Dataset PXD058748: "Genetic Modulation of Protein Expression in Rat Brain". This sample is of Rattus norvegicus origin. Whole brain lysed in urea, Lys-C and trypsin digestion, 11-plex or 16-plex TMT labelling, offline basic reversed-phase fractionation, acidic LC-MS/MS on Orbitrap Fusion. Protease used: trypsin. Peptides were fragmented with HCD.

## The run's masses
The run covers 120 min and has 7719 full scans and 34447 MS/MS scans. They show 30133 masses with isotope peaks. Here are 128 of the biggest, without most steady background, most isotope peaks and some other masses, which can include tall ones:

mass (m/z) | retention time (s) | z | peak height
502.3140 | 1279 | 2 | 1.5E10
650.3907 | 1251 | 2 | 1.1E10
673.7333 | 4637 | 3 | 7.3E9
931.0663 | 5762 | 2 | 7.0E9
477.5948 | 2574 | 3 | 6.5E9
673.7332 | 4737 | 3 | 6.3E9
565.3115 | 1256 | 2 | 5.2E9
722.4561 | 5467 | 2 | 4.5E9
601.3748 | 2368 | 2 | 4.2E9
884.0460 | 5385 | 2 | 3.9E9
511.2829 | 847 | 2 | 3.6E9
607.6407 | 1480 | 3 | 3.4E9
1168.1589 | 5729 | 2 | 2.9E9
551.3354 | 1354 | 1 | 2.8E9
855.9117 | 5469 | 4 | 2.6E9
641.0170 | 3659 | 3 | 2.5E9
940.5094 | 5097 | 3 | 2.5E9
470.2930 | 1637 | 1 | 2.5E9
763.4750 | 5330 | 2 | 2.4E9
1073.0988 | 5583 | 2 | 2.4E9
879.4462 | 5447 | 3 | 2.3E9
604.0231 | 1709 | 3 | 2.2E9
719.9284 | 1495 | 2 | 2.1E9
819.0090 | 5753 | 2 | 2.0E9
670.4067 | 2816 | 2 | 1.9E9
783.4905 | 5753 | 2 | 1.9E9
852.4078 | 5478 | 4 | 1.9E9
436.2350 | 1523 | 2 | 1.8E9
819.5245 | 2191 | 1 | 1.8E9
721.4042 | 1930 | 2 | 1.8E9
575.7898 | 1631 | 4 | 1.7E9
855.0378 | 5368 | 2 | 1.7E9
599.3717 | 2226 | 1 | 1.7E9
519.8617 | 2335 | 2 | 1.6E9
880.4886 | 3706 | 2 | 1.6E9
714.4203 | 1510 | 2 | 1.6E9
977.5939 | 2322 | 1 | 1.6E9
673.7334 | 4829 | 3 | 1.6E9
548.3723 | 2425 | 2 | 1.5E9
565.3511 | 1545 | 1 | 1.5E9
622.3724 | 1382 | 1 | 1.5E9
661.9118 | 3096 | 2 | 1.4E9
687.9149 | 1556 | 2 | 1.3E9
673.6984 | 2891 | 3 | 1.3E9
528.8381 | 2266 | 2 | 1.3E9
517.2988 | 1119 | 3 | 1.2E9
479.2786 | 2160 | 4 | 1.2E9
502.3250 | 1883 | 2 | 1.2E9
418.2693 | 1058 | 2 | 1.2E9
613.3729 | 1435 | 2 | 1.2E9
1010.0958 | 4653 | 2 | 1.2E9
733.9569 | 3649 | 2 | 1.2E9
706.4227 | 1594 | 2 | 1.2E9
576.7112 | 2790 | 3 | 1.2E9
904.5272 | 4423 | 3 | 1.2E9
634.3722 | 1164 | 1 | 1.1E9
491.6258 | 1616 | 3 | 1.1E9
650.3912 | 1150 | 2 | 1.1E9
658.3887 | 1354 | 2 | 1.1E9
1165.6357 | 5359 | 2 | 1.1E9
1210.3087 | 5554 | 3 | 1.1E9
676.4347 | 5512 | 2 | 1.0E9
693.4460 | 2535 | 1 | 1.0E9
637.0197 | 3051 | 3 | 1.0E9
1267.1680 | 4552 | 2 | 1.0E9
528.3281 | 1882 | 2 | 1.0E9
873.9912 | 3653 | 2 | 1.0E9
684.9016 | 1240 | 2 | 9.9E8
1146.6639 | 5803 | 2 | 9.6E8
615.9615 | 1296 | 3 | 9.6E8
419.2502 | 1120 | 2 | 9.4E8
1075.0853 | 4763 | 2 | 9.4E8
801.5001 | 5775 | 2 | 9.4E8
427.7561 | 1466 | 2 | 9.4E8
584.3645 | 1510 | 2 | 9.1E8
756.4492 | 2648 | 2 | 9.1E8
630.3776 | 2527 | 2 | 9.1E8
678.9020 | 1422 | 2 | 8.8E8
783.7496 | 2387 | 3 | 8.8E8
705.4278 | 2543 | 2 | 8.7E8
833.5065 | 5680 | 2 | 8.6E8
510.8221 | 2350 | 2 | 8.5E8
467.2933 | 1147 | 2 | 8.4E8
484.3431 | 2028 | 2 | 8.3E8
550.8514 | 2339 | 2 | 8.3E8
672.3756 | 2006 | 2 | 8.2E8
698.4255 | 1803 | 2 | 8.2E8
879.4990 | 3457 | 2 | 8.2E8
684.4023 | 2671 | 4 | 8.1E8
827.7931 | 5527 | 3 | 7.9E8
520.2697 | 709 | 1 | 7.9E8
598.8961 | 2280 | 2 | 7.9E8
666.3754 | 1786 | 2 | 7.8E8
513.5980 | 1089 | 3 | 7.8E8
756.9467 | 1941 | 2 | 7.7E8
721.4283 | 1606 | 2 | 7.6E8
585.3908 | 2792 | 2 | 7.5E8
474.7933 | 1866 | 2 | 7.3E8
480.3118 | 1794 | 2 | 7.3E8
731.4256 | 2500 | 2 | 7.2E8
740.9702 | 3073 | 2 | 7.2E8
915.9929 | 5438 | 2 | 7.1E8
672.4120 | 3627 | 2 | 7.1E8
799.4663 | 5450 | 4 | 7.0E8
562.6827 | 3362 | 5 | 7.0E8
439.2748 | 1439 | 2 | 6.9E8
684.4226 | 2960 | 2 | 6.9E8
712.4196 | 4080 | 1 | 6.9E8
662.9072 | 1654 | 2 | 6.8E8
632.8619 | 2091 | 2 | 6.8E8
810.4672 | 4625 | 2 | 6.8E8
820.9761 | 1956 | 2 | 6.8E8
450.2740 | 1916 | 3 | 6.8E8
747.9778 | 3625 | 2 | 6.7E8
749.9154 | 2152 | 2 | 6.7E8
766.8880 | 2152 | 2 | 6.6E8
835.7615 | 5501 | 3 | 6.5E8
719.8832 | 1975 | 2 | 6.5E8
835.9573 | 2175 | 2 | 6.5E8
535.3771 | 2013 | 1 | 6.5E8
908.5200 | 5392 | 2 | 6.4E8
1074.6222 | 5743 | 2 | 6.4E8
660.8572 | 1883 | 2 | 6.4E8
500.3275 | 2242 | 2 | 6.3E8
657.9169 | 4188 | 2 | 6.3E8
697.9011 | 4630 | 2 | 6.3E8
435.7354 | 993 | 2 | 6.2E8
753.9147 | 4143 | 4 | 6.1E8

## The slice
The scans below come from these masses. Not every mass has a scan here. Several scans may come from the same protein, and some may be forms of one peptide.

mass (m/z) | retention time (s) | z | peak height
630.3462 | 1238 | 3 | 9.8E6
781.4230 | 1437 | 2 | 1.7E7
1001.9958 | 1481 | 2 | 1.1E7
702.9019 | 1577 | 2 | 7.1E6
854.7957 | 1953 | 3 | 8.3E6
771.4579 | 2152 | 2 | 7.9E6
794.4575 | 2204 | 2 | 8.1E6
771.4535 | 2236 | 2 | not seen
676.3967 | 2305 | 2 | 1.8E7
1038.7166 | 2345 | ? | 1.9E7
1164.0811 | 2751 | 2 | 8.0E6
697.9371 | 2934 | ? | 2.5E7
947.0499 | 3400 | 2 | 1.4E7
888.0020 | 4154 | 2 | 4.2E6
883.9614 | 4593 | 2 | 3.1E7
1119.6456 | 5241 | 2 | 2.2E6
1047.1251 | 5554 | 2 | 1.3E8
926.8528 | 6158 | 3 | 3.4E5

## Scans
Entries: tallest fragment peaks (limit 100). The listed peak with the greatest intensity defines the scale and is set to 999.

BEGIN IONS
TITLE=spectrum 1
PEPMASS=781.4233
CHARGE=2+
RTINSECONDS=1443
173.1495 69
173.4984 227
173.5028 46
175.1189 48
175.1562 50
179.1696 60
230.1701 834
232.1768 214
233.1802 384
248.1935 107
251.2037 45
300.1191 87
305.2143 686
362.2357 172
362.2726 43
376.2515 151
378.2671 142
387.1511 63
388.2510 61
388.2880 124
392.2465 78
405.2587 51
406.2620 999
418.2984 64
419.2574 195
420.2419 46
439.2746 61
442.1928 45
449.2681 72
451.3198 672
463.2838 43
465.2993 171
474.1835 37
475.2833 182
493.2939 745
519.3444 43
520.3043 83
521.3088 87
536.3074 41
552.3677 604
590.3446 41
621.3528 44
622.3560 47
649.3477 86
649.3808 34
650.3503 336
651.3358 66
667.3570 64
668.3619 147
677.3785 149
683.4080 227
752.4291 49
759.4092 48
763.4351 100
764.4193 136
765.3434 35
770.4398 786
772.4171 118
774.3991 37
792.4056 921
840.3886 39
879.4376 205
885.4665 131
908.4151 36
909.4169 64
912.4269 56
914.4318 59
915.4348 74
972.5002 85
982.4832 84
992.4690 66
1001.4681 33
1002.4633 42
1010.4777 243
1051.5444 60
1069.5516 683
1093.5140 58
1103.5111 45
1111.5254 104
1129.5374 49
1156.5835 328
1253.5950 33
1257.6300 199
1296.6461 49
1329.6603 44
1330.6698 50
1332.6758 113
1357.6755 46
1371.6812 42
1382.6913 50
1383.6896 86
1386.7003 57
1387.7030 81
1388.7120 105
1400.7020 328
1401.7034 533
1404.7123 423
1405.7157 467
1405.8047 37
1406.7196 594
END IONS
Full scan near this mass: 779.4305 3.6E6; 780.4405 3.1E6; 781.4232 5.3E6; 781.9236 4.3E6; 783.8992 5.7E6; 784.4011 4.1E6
Labelled peaks: {"y1": 451.32, "y2": 552.37, "y3": 683.41, "y4": 770.44, "y5": 885.47, "y6": 972.50, "y7": 1069.55, "y8": 1156.58, "b1": 406.26, "b2": 493.29, "b3": 590.34, "b4": 677.38, "b5": 792.41, "b6": 879.44, "b7": 1010.48, "b8": 1111.53, "y4-H2O": 752.43, "y7-H2O": 1051.54, "b2-H2O": 475.28, "b5-H2O": 774.40, "b7-H2O": 992.47, "b8-H2O": 1093.51, "a1": 378.27, "a2": 465.30, "a4": 649.38, "a7": 982.48, "parent-H2O++": 772.42, "internal PSD": 300.12, "internal SPSD": 387.15, "whole tag": 305.21}
Best match: [+304.2071]-TSPSDSMTK[+304.2071]
Assignment confidence: high, 99%
Runners-up: -

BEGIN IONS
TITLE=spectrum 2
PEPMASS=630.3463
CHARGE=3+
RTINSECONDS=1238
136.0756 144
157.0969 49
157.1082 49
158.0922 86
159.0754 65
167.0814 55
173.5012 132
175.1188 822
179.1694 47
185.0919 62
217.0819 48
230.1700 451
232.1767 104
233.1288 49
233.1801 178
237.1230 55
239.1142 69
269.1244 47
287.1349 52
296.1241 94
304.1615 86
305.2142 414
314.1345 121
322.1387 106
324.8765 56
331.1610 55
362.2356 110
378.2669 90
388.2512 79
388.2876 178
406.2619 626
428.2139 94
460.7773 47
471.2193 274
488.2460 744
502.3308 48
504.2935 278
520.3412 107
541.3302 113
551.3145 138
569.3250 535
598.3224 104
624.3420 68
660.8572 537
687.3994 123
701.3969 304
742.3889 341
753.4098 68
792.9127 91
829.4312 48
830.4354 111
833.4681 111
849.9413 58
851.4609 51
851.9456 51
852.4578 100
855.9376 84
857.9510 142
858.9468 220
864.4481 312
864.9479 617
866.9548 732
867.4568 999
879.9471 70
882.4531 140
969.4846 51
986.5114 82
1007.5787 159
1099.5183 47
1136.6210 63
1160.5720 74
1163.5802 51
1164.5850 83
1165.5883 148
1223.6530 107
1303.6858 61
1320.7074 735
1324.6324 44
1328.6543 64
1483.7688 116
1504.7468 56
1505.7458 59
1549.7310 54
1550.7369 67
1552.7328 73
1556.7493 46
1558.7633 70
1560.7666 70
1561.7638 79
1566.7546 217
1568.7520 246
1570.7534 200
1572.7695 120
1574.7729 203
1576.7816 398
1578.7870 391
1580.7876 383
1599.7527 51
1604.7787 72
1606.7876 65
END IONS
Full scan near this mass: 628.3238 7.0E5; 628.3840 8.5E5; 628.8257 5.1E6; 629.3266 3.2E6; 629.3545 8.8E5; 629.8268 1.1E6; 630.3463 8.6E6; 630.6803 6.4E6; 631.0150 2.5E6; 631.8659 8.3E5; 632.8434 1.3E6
Labelled peaks: {"y1": 175.12, "y2": 304.16, "y4": 488.25, "y5++": 460.78, "y6": 1007.58, "y6++": 504.29, "y7": 1136.62, "y8": 1223.65, "y9": 1320.71, "y9++": 660.86, "y10": 1483.77, "y10++": 742.39, "b1": 406.26, "b2": 569.33, "b4": 753.41, "b5": 882.45, "b6": 969.48, "b7++": 701.40, "y1-H2O": 157.11, "y1-NH3": 158.09, "y2-NH3": 287.13, "y4-NH3": 471.22, "y9-NH3": 1303.69, "b2-H2O": 551.31, "b5-H2O": 864.45, "a1": 378.27, "a2": 541.33, "parent-H2O+++": 624.34, "internal PS-CO": 157.10, "internal PS-H2O": 167.08, "internal PS": 185.09, "internal SE": 217.08, "internal PSE-H2O": 296.12, "internal PSE": 314.13, "internal SK[+304.2071]-H2O": 502.33, "internal SK[+304.2071]": 520.34, "internal PSESK[+304.2071]": 833.47, "Imm-Y": 136.08, "whole tag": 305.21}
Best match: [+304.2071]-TYPSESK[+304.2071]PSER
Assignment confidence: high, 99%
Runners-up: -

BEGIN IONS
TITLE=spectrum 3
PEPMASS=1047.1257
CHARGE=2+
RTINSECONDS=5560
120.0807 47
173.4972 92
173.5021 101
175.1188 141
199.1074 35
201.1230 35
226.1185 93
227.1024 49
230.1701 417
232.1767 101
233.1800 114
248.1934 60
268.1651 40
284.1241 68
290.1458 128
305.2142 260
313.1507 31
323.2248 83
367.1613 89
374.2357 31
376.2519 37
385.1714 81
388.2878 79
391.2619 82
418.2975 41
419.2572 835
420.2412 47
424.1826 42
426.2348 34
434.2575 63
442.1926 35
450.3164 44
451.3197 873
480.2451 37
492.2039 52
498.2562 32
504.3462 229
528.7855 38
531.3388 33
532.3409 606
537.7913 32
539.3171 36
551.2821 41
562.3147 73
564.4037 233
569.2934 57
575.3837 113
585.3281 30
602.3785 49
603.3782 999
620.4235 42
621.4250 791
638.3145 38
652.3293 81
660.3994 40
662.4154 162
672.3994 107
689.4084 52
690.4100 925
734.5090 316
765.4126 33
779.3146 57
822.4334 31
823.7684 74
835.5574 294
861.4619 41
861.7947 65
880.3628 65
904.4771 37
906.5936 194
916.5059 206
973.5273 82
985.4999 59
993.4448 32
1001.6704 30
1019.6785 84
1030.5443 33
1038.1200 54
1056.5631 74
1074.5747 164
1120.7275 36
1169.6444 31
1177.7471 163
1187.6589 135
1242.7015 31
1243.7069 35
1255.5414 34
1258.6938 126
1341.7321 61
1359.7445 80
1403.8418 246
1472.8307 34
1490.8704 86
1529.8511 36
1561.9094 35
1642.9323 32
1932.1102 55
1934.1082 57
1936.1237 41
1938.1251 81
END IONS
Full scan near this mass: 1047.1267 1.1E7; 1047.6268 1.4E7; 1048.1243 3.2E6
Labelled peaks: {"y1": 451.32, "y2": 564.40, "y3": 621.43, "y4": 734.51, "y5": 835.56, "y6": 906.59, "y7": 1019.68, "y8": 1120.73, "y9": 1177.75, "y11": 1403.84, "y12": 1490.87, "y13": 1561.91, "b1": 419.26, "b2": 532.34, "b3": 603.38, "b4": 690.41, "b6": 916.51, "b7": 973.53, "b8": 1074.57, "b9": 1187.66, "b10": 1258.69, "b11": 1359.74, "b12": 1472.83, "b13": 1529.85, "b14": 1642.93, "y7-H2O": 1001.67, "b4-H2O": 672.40, "b8-H2O": 1056.56, "b9-H2O": 1169.64, "b11-H2O": 1341.73, "a1": 391.26, "a2": 504.35, "a3": 575.38, "a4": 662.42, "parent-H2O++": 1038.12, "internal PE-CO": 199.11, "internal PE": 227.10, "internal PEG": 284.12, "internal ASPE": 385.17, "internal PEGTL": 498.26, "internal PEGTLA": 569.29, "whole tag": 305.21}
Best match: [+304.2071]-NLASPEGTLATLGLK[+304.2071]
Assignment confidence: high, 99%
Runners-up: -

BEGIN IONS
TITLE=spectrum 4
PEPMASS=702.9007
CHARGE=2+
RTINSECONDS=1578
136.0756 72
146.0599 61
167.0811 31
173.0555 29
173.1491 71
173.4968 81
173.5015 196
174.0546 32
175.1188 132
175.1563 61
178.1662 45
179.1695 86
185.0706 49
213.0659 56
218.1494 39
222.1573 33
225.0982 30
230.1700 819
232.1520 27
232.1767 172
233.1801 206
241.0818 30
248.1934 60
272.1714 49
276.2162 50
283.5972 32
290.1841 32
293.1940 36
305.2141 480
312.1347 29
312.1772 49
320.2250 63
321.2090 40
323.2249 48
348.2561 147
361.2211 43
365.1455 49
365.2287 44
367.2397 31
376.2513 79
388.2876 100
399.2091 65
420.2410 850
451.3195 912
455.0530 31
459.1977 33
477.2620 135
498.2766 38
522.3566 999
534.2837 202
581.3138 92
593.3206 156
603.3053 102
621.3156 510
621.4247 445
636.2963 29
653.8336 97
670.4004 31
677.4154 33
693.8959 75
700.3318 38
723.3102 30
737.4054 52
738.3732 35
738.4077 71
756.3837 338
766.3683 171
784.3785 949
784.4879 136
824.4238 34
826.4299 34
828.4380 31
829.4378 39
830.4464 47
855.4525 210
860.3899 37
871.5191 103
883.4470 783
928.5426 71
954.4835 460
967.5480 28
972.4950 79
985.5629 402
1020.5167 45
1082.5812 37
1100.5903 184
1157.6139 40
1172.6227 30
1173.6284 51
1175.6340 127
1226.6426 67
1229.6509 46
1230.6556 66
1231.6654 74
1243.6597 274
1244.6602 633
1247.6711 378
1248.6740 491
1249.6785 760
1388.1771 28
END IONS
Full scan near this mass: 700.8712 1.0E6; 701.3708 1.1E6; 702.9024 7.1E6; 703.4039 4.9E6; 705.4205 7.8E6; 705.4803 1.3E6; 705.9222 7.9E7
Labelled peaks: {"y1": 451.32, "y2": 522.36, "y3": 621.42, "y4": 784.49, "y5": 871.52, "y6": 928.54, "y7": 985.56, "b1": 420.24, "b2": 477.26, "b3": 534.28, "b4": 621.32, "b5": 784.38, "b6": 883.45, "b7": 954.48, "y7-H2O": 967.55, "b4-H2O": 603.31, "b5-H2O": 766.37, "a4": 593.32, "a5": 756.38, "a6": 855.45, "parent-H2O++": 693.90, "internal GGSY": 365.15, "Imm-Y": 136.08, "whole tag": 305.21}
Best match: [+304.2071]-DGGSYVAK[+304.2071]
Assignment confidence: high, 99%
Runners-up: -

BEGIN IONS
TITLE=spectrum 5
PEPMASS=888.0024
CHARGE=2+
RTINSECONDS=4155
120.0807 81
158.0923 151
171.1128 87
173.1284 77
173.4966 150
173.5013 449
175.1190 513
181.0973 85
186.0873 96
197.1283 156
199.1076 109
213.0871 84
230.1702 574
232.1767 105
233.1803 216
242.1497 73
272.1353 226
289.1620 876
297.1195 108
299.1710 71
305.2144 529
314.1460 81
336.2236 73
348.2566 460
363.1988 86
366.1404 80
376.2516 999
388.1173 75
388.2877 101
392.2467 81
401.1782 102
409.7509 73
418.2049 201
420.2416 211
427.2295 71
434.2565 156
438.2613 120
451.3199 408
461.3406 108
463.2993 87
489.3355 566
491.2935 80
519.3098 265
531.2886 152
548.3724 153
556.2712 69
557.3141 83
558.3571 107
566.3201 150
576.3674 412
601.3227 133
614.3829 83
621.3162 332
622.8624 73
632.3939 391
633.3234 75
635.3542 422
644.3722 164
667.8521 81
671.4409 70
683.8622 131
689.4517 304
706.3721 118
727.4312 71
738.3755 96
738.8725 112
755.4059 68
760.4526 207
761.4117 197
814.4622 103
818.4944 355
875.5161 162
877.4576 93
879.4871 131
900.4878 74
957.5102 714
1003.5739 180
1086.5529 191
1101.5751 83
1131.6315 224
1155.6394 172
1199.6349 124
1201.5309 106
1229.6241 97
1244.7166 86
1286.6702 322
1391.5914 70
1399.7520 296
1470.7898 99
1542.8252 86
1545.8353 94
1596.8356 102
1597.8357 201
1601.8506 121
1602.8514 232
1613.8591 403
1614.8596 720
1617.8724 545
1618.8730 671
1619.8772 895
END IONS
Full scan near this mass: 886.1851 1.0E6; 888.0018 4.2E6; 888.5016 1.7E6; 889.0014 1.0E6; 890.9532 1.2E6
Labelled peaks: {"y1": 175.12, "y2": 289.16, "y3": 418.20, "y4": 531.29, "y5": 644.37, "y7": 900.49, "y8": 957.51, "y9": 1086.55, "y10": 1199.63, "y11": 1286.67, "y12": 1399.75, "b1": 376.25, "b2": 489.34, "b3": 576.37, "b4": 689.45, "b5": 818.49, "b6": 875.52, "b7": 1003.57, "b8": 1131.63, "b9": 1244.72, "y1-NH3": 158.09, "y2-NH3": 272.14, "y3-NH3": 401.18, "y6-NH3": 755.41, "b3-H2O": 558.36, "b4-H2O": 671.44, "a1": 348.26, "a2": 461.34, "a3": 548.37, "parent-NH3++": 879.49, "internal GQQ": 314.15, "internal GQQL": 427.23, "whole tag": 305.21}
Best match: [+304.2071]-ALSLEGQQLIENR
Assignment confidence: high, 99%
Runners-up: -

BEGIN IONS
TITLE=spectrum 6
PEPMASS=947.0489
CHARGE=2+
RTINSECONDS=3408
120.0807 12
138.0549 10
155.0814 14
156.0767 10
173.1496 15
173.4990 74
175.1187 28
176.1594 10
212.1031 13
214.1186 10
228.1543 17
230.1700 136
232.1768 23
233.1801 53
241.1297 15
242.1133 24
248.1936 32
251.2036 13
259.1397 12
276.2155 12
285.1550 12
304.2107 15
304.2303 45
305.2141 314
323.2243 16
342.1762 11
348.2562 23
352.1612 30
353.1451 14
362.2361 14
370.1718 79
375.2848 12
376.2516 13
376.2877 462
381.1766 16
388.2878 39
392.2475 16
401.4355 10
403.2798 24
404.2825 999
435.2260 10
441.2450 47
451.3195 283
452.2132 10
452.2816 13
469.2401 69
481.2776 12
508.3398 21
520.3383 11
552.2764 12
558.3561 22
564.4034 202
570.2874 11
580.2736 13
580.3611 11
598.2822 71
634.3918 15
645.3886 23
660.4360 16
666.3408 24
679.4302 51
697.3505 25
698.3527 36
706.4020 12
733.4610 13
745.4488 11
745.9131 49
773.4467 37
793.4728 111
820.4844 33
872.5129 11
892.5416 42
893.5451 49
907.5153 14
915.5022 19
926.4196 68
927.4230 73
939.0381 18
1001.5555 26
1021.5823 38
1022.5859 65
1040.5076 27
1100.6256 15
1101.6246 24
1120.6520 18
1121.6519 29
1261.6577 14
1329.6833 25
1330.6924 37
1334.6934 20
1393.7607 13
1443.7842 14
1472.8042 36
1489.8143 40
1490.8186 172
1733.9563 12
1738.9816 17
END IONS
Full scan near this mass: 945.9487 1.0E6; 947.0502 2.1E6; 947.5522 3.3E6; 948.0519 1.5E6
Labelled peaks: {"y1": 451.32, "y2": 564.40, "y3": 679.43, "y4": 793.47, "y5": 892.54, "y6": 1021.58, "y7": 1120.65, "y11": 1489.81, "b1": 404.28, "b3": 558.36, "b4": 645.39, "b5": 773.45, "b6": 872.51, "b7": 1001.56, "b8": 1100.63, "b10": 1329.68, "a1": 376.29, "a5": 745.45, "internal PG": 155.08, "internal VN": 214.12, "internal PGS": 242.11, "internal PGSQ": 370.17, "internal PGSQV": 469.24, "internal PGSQVE": 598.28, "whole tag": 305.21, "b10 13C": 1330.69}
Best match: [+304.2071]-VPGSQVEVNDIK[+304.2071]
Assignment confidence: high, 99%
Runners-up: -

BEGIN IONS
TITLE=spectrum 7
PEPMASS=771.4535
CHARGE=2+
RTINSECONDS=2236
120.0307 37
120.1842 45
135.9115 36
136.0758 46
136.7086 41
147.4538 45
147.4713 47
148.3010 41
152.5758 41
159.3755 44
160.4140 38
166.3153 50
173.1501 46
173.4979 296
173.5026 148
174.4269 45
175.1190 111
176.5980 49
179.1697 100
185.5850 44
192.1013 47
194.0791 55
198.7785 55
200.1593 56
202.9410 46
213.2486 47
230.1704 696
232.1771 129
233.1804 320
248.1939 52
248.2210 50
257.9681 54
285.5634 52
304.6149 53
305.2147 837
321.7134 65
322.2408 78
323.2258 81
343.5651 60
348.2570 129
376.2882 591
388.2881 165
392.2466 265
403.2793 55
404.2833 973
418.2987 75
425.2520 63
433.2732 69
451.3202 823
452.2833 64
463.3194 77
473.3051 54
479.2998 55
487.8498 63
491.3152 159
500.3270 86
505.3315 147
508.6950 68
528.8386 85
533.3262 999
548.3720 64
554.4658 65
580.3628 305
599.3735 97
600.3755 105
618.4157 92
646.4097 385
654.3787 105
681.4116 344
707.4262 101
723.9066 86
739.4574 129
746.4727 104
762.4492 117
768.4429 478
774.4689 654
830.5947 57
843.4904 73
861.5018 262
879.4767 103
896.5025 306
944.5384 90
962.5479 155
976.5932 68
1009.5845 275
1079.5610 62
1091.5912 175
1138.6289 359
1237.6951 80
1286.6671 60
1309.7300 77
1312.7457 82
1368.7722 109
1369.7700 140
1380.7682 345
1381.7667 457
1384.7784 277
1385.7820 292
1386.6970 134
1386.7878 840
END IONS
Labelled peaks: {"y1": 451.32, "y2": 580.36, "y3": 681.41, "y4": 768.44, "y5": 896.50, "y6": 1009.58, "b2": 533.33, "b3": 646.41, "b4": 774.47, "b5": 861.50, "b6": 962.55, "b7": 1091.59, "y5-NH3": 879.48, "b5-H2O": 843.49, "b6-H2O": 944.54, "a1": 392.25, "a2": 505.33, "a3": 618.42, "a4": 746.47, "parent-H2O++": 762.45, "whole tag": 305.21}
Best match: [+304.2071]-DLIQSTEK[+304.2071]
Assignment confidence: high, 98%
Runners-up: -

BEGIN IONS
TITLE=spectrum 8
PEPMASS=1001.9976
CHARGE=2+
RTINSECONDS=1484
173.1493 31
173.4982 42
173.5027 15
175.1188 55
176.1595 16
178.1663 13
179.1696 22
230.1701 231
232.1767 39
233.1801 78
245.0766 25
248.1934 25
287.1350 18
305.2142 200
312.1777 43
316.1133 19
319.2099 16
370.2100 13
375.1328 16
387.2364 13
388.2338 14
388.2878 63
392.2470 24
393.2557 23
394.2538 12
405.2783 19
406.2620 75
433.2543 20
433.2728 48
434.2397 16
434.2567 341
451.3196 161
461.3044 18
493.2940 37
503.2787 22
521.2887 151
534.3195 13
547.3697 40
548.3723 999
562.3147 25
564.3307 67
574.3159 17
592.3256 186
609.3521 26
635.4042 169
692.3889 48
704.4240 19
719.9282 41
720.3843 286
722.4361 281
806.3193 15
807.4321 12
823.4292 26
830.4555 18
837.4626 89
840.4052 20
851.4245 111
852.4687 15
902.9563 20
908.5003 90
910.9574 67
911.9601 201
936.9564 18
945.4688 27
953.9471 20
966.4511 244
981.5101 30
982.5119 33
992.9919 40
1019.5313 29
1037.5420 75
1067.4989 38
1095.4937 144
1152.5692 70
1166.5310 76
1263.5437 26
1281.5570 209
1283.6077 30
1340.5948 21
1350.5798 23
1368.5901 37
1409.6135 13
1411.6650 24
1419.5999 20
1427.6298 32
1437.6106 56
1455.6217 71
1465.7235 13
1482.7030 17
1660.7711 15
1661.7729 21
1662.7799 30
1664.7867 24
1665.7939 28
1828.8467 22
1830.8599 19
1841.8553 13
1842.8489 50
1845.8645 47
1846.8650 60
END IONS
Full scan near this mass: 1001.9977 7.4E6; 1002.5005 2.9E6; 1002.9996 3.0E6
Labelled peaks: {"y1": 451.32, "y2": 548.37, "y3": 635.40, "y4": 722.44, "y5": 837.46, "y6": 908.50, "y7": 1037.54, "y8": 1152.57, "y9": 1283.61, "y10": 1411.67, "y11": 1482.70, "b1": 434.26, "b2": 521.29, "b3": 592.33, "b4": 720.38, "b5": 851.42, "b6": 966.45, "b7": 1095.49, "b8": 1166.53, "b9": 1281.56, "b10": 1368.59, "b11": 1455.62, "y4-H2O": 704.42, "y7-H2O": 1019.53, "b2-H2O": 503.28, "b3-H2O": 574.32, "b9-H2O": 1263.54, "b10-H2O": 1350.58, "b11-H2O": 1437.61, "a1": 406.26, "a2": 493.29, "a3": 564.33, "a4": 692.39, "a5": 823.43, "a7": 1067.50, "a10": 1340.59, "a11": 1427.63, "parent-H2O++": 992.99, "internal DE": 245.08, "internal SAQ": 287.14, "internal DEA": 316.11, "internal QMD": 375.13, "whole tag": 305.21}
Best match: [+304.2071]-ESAQMDEADSSPK[+304.2071]
Assignment confidence: high, 99%
Runners-up: -

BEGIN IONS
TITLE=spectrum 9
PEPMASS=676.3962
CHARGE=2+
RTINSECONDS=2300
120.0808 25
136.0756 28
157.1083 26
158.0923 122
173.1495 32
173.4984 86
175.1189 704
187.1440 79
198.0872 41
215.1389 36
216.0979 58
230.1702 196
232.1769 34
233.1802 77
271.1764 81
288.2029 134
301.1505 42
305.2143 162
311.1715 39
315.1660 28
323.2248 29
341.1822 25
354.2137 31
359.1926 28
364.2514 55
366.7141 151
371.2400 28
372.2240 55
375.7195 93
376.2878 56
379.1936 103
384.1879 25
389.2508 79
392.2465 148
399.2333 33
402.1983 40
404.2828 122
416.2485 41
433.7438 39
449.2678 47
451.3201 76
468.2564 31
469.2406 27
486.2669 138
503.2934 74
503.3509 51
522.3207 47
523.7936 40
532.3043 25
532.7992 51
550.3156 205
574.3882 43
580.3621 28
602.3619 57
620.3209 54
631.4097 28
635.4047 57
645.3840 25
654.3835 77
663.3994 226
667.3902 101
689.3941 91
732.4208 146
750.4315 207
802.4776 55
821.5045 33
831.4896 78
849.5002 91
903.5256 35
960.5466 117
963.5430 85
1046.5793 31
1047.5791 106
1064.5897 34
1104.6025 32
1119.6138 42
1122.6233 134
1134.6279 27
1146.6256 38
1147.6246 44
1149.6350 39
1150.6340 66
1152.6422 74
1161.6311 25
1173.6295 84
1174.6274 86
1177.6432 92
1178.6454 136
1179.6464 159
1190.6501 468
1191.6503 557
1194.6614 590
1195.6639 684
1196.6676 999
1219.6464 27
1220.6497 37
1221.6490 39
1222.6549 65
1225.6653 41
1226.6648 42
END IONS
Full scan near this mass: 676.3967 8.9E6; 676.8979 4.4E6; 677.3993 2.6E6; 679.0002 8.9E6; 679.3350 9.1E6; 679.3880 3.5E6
Labelled peaks: {"y1": 175.12, "y2": 288.20, "y3": 389.25, "y4": 503.29, "y5": 602.36, "y6": 689.39, "y7": 802.48, "y8": 903.53, "y9": 960.55, "b1": 392.25, "b2": 449.27, "b3": 550.32, "b4": 663.40, "b5": 750.43, "b6": 849.50, "b7": 963.54, "b8": 1064.59, "y1-H2O": 157.11, "y1-NH3": 158.09, "y2-NH3": 271.18, "y3-H2O": 371.24, "y3-NH3": 372.22, "y4-NH3": 486.27, "b3-H2O": 532.30, "b4-H2O": 645.38, "b5-H2O": 732.42, "b6-H2O": 831.49, "b8-H2O": 1046.58, "a1": 364.25, "a3": 522.32, "a4": 635.40, "a6": 821.50, "parent-H2O++": 667.39, "internal SVN": 301.15, "internal VNT": 315.17, "internal GTIS": 359.19, "internal SVNT": 402.20, "whole tag": 305.21}
Best match: [+304.2071]-SGTISVNTLR
Assignment confidence: high, 99%
Runners-up: -

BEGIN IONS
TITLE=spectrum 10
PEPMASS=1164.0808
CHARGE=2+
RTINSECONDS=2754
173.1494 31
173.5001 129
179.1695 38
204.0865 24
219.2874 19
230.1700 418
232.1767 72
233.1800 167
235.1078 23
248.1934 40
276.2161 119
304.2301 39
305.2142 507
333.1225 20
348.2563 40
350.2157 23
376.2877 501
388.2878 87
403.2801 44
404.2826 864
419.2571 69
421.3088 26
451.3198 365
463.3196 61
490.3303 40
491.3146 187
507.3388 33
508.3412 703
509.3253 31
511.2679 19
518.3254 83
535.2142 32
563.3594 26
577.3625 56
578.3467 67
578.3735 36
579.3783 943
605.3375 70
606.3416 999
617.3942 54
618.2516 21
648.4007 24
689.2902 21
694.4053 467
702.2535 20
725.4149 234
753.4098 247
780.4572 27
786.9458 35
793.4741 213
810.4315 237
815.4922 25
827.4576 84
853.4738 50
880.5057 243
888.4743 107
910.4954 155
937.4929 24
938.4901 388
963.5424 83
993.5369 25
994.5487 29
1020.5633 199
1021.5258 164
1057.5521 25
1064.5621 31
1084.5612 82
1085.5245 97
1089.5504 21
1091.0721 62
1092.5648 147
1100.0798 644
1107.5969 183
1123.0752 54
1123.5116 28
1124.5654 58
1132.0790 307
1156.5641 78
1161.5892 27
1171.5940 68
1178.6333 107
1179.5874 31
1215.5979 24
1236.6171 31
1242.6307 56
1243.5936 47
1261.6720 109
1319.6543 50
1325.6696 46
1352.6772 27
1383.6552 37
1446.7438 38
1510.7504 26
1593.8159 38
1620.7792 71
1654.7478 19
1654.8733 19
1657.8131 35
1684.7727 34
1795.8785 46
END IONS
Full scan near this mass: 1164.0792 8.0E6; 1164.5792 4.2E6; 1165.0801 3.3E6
Labelled peaks: {"y1": 451.32, "y2": 508.34, "y3": 579.38, "y4": 694.41, "y5": 793.47, "y6": 880.51, "y8": 1084.56, "y9": 1171.59, "y10": 1242.63, "b1": 404.28, "b2": 491.31, "b3": 606.34, "b4": 753.41, "b5": 810.43, "b6": 938.49, "b7": 1085.52, "b8": 1156.56, "b9": 1243.59, "y2-H2O": 490.33, "y7-CH4SO": 963.54, "y8-CH4SO": 1020.56, "y9-CH4SO": 1107.60, "y10-CH4SO": 1178.63, "y11-CH4SO": 1325.67, "y13-CH4SO": 1510.75, "y14-CH4SO": 1657.81, "b7-CH4SO": 1021.53, "b8-CH4SO": 1092.56, "b10-CH4SO": 1236.62, "b11-CH4SO": 1383.66, "b14-CH4SO": 1684.77, "a1": 376.29, "a2": 463.32, "a3": 578.35, "a4": 725.41, "a6": 910.50, "a9": 1215.60, "parent-CH4SO++": 1132.08, "internal GQM[+15.9949]": 333.12, "whole tag": 305.21}
Best match: [+304.2071]-VSDFGQM[+15.9949]ASGM[+15.9949]SVDAGK[+304.2071]
Assignment confidence: high, 99%
Runners-up: -

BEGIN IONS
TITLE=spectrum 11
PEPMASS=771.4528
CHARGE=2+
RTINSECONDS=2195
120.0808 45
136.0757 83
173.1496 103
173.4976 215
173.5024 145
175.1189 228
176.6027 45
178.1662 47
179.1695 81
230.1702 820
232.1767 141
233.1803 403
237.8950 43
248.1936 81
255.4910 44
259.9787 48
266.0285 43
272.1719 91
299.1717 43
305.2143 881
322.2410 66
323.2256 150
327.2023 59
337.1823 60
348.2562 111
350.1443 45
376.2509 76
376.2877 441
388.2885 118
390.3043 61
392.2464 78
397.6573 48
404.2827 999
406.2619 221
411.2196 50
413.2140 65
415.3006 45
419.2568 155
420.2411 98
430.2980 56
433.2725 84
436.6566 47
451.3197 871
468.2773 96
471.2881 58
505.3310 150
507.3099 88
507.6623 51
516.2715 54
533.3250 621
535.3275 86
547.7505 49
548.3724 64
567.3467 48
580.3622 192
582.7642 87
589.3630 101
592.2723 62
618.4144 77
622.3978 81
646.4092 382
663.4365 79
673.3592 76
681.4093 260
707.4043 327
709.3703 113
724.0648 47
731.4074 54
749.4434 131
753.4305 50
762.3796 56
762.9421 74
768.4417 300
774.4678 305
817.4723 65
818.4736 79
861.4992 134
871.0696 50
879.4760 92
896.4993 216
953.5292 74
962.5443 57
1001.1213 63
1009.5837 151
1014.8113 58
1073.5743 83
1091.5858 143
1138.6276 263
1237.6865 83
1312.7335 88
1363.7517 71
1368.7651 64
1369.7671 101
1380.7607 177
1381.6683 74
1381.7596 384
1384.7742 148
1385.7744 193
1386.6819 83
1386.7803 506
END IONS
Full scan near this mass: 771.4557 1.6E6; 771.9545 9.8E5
The same precursor as scan 7. Shared peaks include that scan's b6, b7, y1, y2, y3, y4, y5 and y6.
Labelled peaks: {"y1": 451.32, "y2": 580.36, "y3": 681.41, "y4": 768.44, "y5": 896.50, "y6": 1009.58, "b1": 420.24, "b2": 533.33, "b3": 646.41, "b4": 774.47, "b5": 861.50, "b6": 962.54, "b7": 1091.59, "y5-NH3": 879.48, "b7-H2O": 1073.57, "a1": 392.25, "a2": 505.33, "a3": 618.41, "parent-NH3++": 762.94, "whole tag": 305.21}
Best match: [+304.2071]-DLIQSTEK[+304.2071]
Assignment confidence: high, 99%
Runners-up: -

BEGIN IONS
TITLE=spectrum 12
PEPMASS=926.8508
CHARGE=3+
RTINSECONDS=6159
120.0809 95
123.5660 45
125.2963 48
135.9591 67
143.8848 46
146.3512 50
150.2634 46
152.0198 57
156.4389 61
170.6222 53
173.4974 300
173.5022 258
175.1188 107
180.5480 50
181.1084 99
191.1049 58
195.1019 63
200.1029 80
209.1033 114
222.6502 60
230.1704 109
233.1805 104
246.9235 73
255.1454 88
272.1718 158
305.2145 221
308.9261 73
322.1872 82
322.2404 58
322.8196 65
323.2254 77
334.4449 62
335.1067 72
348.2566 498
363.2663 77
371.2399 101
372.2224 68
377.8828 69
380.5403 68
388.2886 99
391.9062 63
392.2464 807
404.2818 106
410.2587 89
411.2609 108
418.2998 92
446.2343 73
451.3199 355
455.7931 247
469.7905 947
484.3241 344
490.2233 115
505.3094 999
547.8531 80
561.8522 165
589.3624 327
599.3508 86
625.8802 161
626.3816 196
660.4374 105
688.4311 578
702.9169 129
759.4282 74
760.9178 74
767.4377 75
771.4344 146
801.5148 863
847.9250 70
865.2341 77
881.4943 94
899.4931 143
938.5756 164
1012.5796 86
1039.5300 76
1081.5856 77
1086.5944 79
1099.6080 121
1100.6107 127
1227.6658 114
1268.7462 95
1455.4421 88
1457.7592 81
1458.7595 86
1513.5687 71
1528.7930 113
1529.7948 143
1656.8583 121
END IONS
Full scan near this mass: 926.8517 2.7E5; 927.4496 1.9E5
Labelled peaks: {"y1": 175.12, "y2": 272.17, "y3": 371.24, "y4": 484.32, "y5": 599.35, "y7": 771.43, "y8": 899.49, "y9": 1012.58, "y10": 1099.61, "y11": 1227.67, "y13": 1457.76, "y14": 1528.79, "y15": 1656.86, "b1": 418.30, "b3": 589.36, "b4": 688.43, "b5": 801.51, "b6": 938.58, "b6++": 469.79, "b7++": 505.31, "b8++": 561.85, "b9++": 625.88, "y2-NH3": 255.15, "y20-H2O++": 1086.59, "b11-H2O++": 702.92, "b12-H2O++": 767.44, "a4": 660.44, "internal HA-CO": 181.11, "internal QA": 200.10, "internal HA": 209.10, "internal LHA": 322.19, "whole tag": 305.21, "b9++ 13C": 626.38, "y10 13C": 1100.61, "y13 13C": 1458.76, "y14 13C": 1529.79}
Best match: [+304.2071]-LGNVLHAIQATEQSIQATDLVPR
Assignment confidence: high, 99%
Runners-up: -

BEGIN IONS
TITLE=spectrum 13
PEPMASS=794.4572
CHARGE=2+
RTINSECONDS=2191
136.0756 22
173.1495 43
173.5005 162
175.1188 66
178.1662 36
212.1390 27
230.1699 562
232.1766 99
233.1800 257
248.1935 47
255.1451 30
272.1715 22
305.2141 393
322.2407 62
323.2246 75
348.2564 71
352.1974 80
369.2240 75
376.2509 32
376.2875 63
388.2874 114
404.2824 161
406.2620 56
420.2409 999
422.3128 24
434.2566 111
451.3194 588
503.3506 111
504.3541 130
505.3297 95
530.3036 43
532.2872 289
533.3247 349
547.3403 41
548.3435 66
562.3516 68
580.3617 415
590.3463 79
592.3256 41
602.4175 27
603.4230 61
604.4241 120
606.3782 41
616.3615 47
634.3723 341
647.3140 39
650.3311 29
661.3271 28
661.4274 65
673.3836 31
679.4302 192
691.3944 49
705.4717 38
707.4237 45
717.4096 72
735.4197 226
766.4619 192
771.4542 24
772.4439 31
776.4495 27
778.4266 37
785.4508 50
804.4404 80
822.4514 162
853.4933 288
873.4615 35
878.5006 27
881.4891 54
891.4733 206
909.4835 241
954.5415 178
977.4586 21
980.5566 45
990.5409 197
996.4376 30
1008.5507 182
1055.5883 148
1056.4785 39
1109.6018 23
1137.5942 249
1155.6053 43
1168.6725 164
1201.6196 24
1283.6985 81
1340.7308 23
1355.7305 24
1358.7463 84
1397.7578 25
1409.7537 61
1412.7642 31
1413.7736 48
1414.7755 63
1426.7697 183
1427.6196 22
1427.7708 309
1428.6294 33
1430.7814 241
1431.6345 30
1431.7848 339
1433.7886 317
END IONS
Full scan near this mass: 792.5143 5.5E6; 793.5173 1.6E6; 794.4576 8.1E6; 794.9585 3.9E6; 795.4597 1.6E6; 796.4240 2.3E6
Labelled peaks: {"y1": 451.32, "y2": 580.36, "y3": 679.43, "y4": 766.46, "y5": 853.49, "y6": 954.54, "y7": 1055.59, "y8": 1168.67, "b1": 420.24, "b2": 533.32, "b3": 634.37, "b4": 735.42, "b5": 822.45, "b6": 909.48, "b7": 1008.55, "b8": 1137.59, "y2-H2O": 562.35, "b3-H2O": 616.36, "b4-H2O": 717.41, "b5-H2O": 804.44, "b6-H2O": 891.47, "b7-H2O": 990.54, "a2": 505.33, "a3": 606.38, "a4": 707.42, "a6": 881.49, "a7": 980.56, "a8": 1109.60, "parent-H2O++": 785.45, "whole tag": 305.21}
Best match: [+304.2071]-DLTTSSVEK[+304.2071]
Assignment confidence: high, 99%
Runners-up: -

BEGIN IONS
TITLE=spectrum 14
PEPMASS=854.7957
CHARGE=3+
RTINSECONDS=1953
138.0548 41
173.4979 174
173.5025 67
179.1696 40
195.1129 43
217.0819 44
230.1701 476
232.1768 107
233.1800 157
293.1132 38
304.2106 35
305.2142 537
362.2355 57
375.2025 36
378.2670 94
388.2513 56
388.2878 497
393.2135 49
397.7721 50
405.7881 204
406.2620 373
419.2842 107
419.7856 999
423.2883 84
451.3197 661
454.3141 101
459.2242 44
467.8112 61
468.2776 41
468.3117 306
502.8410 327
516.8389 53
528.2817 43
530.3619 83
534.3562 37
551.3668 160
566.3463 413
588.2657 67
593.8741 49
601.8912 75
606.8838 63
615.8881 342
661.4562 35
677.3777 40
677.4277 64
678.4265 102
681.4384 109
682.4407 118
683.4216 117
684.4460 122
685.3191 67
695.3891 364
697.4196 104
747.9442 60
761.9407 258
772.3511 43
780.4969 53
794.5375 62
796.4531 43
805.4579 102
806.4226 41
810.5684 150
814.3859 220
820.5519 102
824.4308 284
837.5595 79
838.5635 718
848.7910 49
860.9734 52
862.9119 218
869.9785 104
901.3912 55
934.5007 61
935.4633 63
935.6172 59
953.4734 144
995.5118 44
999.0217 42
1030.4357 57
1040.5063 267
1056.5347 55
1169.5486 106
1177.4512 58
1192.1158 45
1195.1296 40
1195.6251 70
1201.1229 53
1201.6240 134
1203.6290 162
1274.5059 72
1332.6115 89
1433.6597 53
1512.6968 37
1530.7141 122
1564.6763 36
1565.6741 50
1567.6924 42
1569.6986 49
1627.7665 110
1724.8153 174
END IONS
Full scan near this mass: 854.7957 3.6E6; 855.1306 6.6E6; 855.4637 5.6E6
Labelled peaks: {"y1": 451.32, "y2": 566.35, "y3": 695.39, "y4": 824.43, "y5": 953.47, "y6": 1040.51, "y7": 1169.55, "y8": 1332.61, "y9": 1433.66, "y10": 1530.71, "y11": 1627.77, "y11++": 814.39, "y12": 1724.82, "y12++": 862.91, "b1": 406.26, "b2": 838.56, "b2++": 419.79, "b3": 935.62, "b3++": 468.31, "b4++": 516.84, "b6++": 615.89, "b7++": 697.42, "b8++": 761.94, "b9++": 805.46, "b10++": 869.98, "b11++": 934.50, "b12++": 999.02, "b13++": 1056.53, "y3-H2O": 677.38, "y4-H2O": 806.42, "y5-H2O": 935.46, "y10-H2O": 1512.70, "b2-H2O": 820.55, "b6-H2O++": 606.88, "b9-H2O++": 796.45, "b10-H2O++": 860.97, "a1": 378.27, "a2": 810.57, "parent-H2O+++": 848.79, "internal PP": 195.11, "internal ES": 217.08, "internal YE": 293.11, "internal PPPT": 393.21, "internal PPTY": 459.22, "internal K[+304.2071]P": 530.36, "internal PPTYE": 588.27, "internal PPPTYE": 685.32, "whole tag": 305.21}
Best match: [+304.2071]-TK[+304.2071]PPPTYESEEEDK[+304.2071]
Assignment confidence: high, 99%
Runners-up: -

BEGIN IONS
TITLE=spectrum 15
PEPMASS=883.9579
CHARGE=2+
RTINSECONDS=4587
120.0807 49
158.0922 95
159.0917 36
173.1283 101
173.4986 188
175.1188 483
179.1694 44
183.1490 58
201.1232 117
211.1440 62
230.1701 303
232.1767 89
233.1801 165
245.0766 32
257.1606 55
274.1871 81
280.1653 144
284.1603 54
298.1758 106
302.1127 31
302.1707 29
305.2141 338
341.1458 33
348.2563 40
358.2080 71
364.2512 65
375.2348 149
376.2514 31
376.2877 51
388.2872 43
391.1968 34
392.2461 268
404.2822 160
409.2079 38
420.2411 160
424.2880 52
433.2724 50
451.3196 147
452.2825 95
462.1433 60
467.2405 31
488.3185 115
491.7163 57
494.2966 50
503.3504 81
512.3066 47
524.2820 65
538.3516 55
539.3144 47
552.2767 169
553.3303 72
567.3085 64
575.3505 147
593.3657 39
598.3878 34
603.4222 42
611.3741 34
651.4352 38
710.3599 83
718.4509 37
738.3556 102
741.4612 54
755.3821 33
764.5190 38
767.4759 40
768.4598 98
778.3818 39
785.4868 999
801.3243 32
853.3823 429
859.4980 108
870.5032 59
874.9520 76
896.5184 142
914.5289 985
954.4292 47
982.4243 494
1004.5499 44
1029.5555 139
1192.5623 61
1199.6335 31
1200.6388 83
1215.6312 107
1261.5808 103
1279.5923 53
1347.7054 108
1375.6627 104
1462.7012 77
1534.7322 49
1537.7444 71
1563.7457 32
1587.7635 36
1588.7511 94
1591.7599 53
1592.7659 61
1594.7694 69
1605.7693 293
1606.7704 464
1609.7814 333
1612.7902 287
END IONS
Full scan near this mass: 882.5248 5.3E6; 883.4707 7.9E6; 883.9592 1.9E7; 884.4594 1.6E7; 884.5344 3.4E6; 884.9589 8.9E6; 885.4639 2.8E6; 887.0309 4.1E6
Labelled peaks: {"y1": 175.12, "y2": 274.19, "y3": 375.23, "y4": 488.32, "y5": 575.35, "y7": 785.49, "y8": 914.53, "y9": 1029.56, "y10": 1215.63, "y11": 1375.66, "b1": 392.25, "b2": 552.28, "b3": 738.36, "b4": 853.38, "b5": 982.42, "b7": 1192.56, "b8": 1279.59, "y1-NH3": 158.09, "y2-NH3": 257.16, "y3-NH3": 358.21, "y7-H2O": 767.48, "y7-NH3": 768.46, "y8-H2O": 896.52, "b8-H2O": 1261.58, "a1": 364.25, "a2": 524.28, "a3": 710.36, "a5": 954.43, "parent-H2O++": 874.95, "internal LS-CO": 173.13, "internal PL-CO": 183.15, "internal LS": 201.12, "internal PL": 211.14, "internal DE": 245.08, "internal PLS-H2O": 280.17, "internal SIT-H2O": 284.16, "internal PLS": 298.18, "internal WD": 302.11, "internal SIT": 302.17, "internal C[+57.0215]WD": 462.14, "internal PLSIT": 512.31, "internal PLSITV": 611.37, "Imm-W": 159.09, "whole tag": 305.21}
Best match: [+304.2071]-SC[+57.0215]WDEPLSITVR
Assignment confidence: high, 99%
Runners-up: -

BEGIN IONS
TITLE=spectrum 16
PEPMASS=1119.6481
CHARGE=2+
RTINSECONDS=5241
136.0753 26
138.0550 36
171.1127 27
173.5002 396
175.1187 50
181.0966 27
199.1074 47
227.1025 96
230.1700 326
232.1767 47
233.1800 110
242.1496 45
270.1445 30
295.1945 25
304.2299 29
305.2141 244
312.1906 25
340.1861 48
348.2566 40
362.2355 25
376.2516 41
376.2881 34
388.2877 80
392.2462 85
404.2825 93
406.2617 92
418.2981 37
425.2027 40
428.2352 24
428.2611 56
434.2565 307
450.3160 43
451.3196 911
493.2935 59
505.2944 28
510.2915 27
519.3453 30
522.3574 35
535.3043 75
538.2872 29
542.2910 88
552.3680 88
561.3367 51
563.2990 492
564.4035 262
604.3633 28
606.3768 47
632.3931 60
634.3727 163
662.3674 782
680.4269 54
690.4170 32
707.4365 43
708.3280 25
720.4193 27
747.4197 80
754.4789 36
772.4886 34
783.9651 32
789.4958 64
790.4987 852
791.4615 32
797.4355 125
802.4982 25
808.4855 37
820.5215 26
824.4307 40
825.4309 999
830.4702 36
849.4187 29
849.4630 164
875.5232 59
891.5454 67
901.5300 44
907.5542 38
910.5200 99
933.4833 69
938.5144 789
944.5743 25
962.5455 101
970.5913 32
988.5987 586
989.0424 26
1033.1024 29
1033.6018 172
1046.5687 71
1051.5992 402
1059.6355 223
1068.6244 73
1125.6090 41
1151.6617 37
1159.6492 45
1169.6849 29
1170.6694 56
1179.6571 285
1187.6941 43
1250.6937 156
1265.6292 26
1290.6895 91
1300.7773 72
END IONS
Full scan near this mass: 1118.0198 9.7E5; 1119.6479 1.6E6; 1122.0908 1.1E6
Labelled peaks: {"y1": 451.32, "y2": 564.40, "y4": 790.50, "y5": 891.55, "y6": 988.60, "y7": 1059.64, "y8": 1187.69, "y9": 1300.78, "y10++": 707.44, "b1": 434.26, "b2": 563.30, "b3": 662.37, "b4": 825.43, "b5": 938.51, "b6": 1051.60, "b7": 1179.66, "b8": 1250.69, "y4-H2O": 772.49, "y6-H2O": 970.59, "y8-H2O": 1169.68, "y8-NH3": 1170.67, "a1": 406.26, "a2": 535.30, "a3": 634.37, "a4": 797.44, "a5": 910.52, "a7": 1151.66, "internal PT-CO": 171.11, "internal PT-H2O": 181.10, "internal PT": 199.11, "internal PE": 227.10, "internal IQ": 242.15, "internal APT": 270.14, "internal PEI": 340.19, "internal PTPE": 425.20, "internal PTPEI": 538.29, "Imm-Y": 136.08, "whole tag": 305.21}
Best match: [+304.2071]-EEVYIIQAPTPEIK[+304.2071]
Assignment confidence: high, 99%
Runners-up: -

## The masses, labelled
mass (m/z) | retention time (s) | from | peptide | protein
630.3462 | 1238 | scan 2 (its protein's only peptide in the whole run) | [+304.2071]-TYPSESK[+304.2071]PSER | Scg3 (rests on one peptide)
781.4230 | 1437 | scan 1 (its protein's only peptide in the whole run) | [+304.2071]-TSPSDSMTK[+304.2071] | Rab3gap1 (rests on one peptide)
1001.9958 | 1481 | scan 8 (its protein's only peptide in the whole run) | [+304.2071]-ESAQMDEADSSPK[+304.2071] | Elac1 (rests on one peptide)
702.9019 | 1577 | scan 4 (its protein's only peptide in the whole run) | [+304.2071]-DGGSYVAK[+304.2071] | Tent4b (rests on one peptide)
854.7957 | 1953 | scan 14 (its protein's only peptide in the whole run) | [+304.2071]-TK[+304.2071]PPPTYESEEEDK[+304.2071] | Brd4 (rests on one peptide)
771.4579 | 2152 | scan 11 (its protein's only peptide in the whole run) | [+304.2071]-DLIQSTEK[+304.2071] | C17h10orf67 (rests on one peptide)
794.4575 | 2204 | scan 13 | [+304.2071]-DLTTSSVEK[+304.2071] | Map1b
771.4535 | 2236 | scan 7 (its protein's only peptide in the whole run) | [+304.2071]-DLIQSTEK[+304.2071] | C17h10orf67 (rests on one peptide)
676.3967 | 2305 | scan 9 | [+304.2071]-SGTISVNTLR | Nrxn1
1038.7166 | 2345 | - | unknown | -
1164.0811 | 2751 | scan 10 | [+304.2071]-VSDFGQM[+15.9949]ASGM[+15.9949]SVDAGK[+304.2071] | Map2
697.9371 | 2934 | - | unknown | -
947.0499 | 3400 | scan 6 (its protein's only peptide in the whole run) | [+304.2071]-VPGSQVEVNDIK[+304.2071] | Srgap3 (rests on one peptide)
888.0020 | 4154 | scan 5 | [+304.2071]-ALSLEGQQLIENR | Mcf2l
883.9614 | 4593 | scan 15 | [+304.2071]-SC[+57.0215]WDEPLSITVR | Acot2 (or a close relative)
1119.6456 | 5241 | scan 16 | [+304.2071]-EEVYIIQAPTPEIK[+304.2071] | Mcf2l
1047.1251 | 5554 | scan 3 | [+304.2071]-NLASPEGTLATLGLK[+304.2071] | Dmxl2
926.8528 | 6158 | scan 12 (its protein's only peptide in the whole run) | [+304.2071]-LGNVLHAIQATEQSIQATDLVPR | Pex11a (rests on one peptide)

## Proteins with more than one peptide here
- Scans 5 and 16: 2 peptides of Guanine nucleotide exchange factor DBS (Mcf2l, Q63406). These scans cover residues 410-422 and 921-934 of its 1149 residues.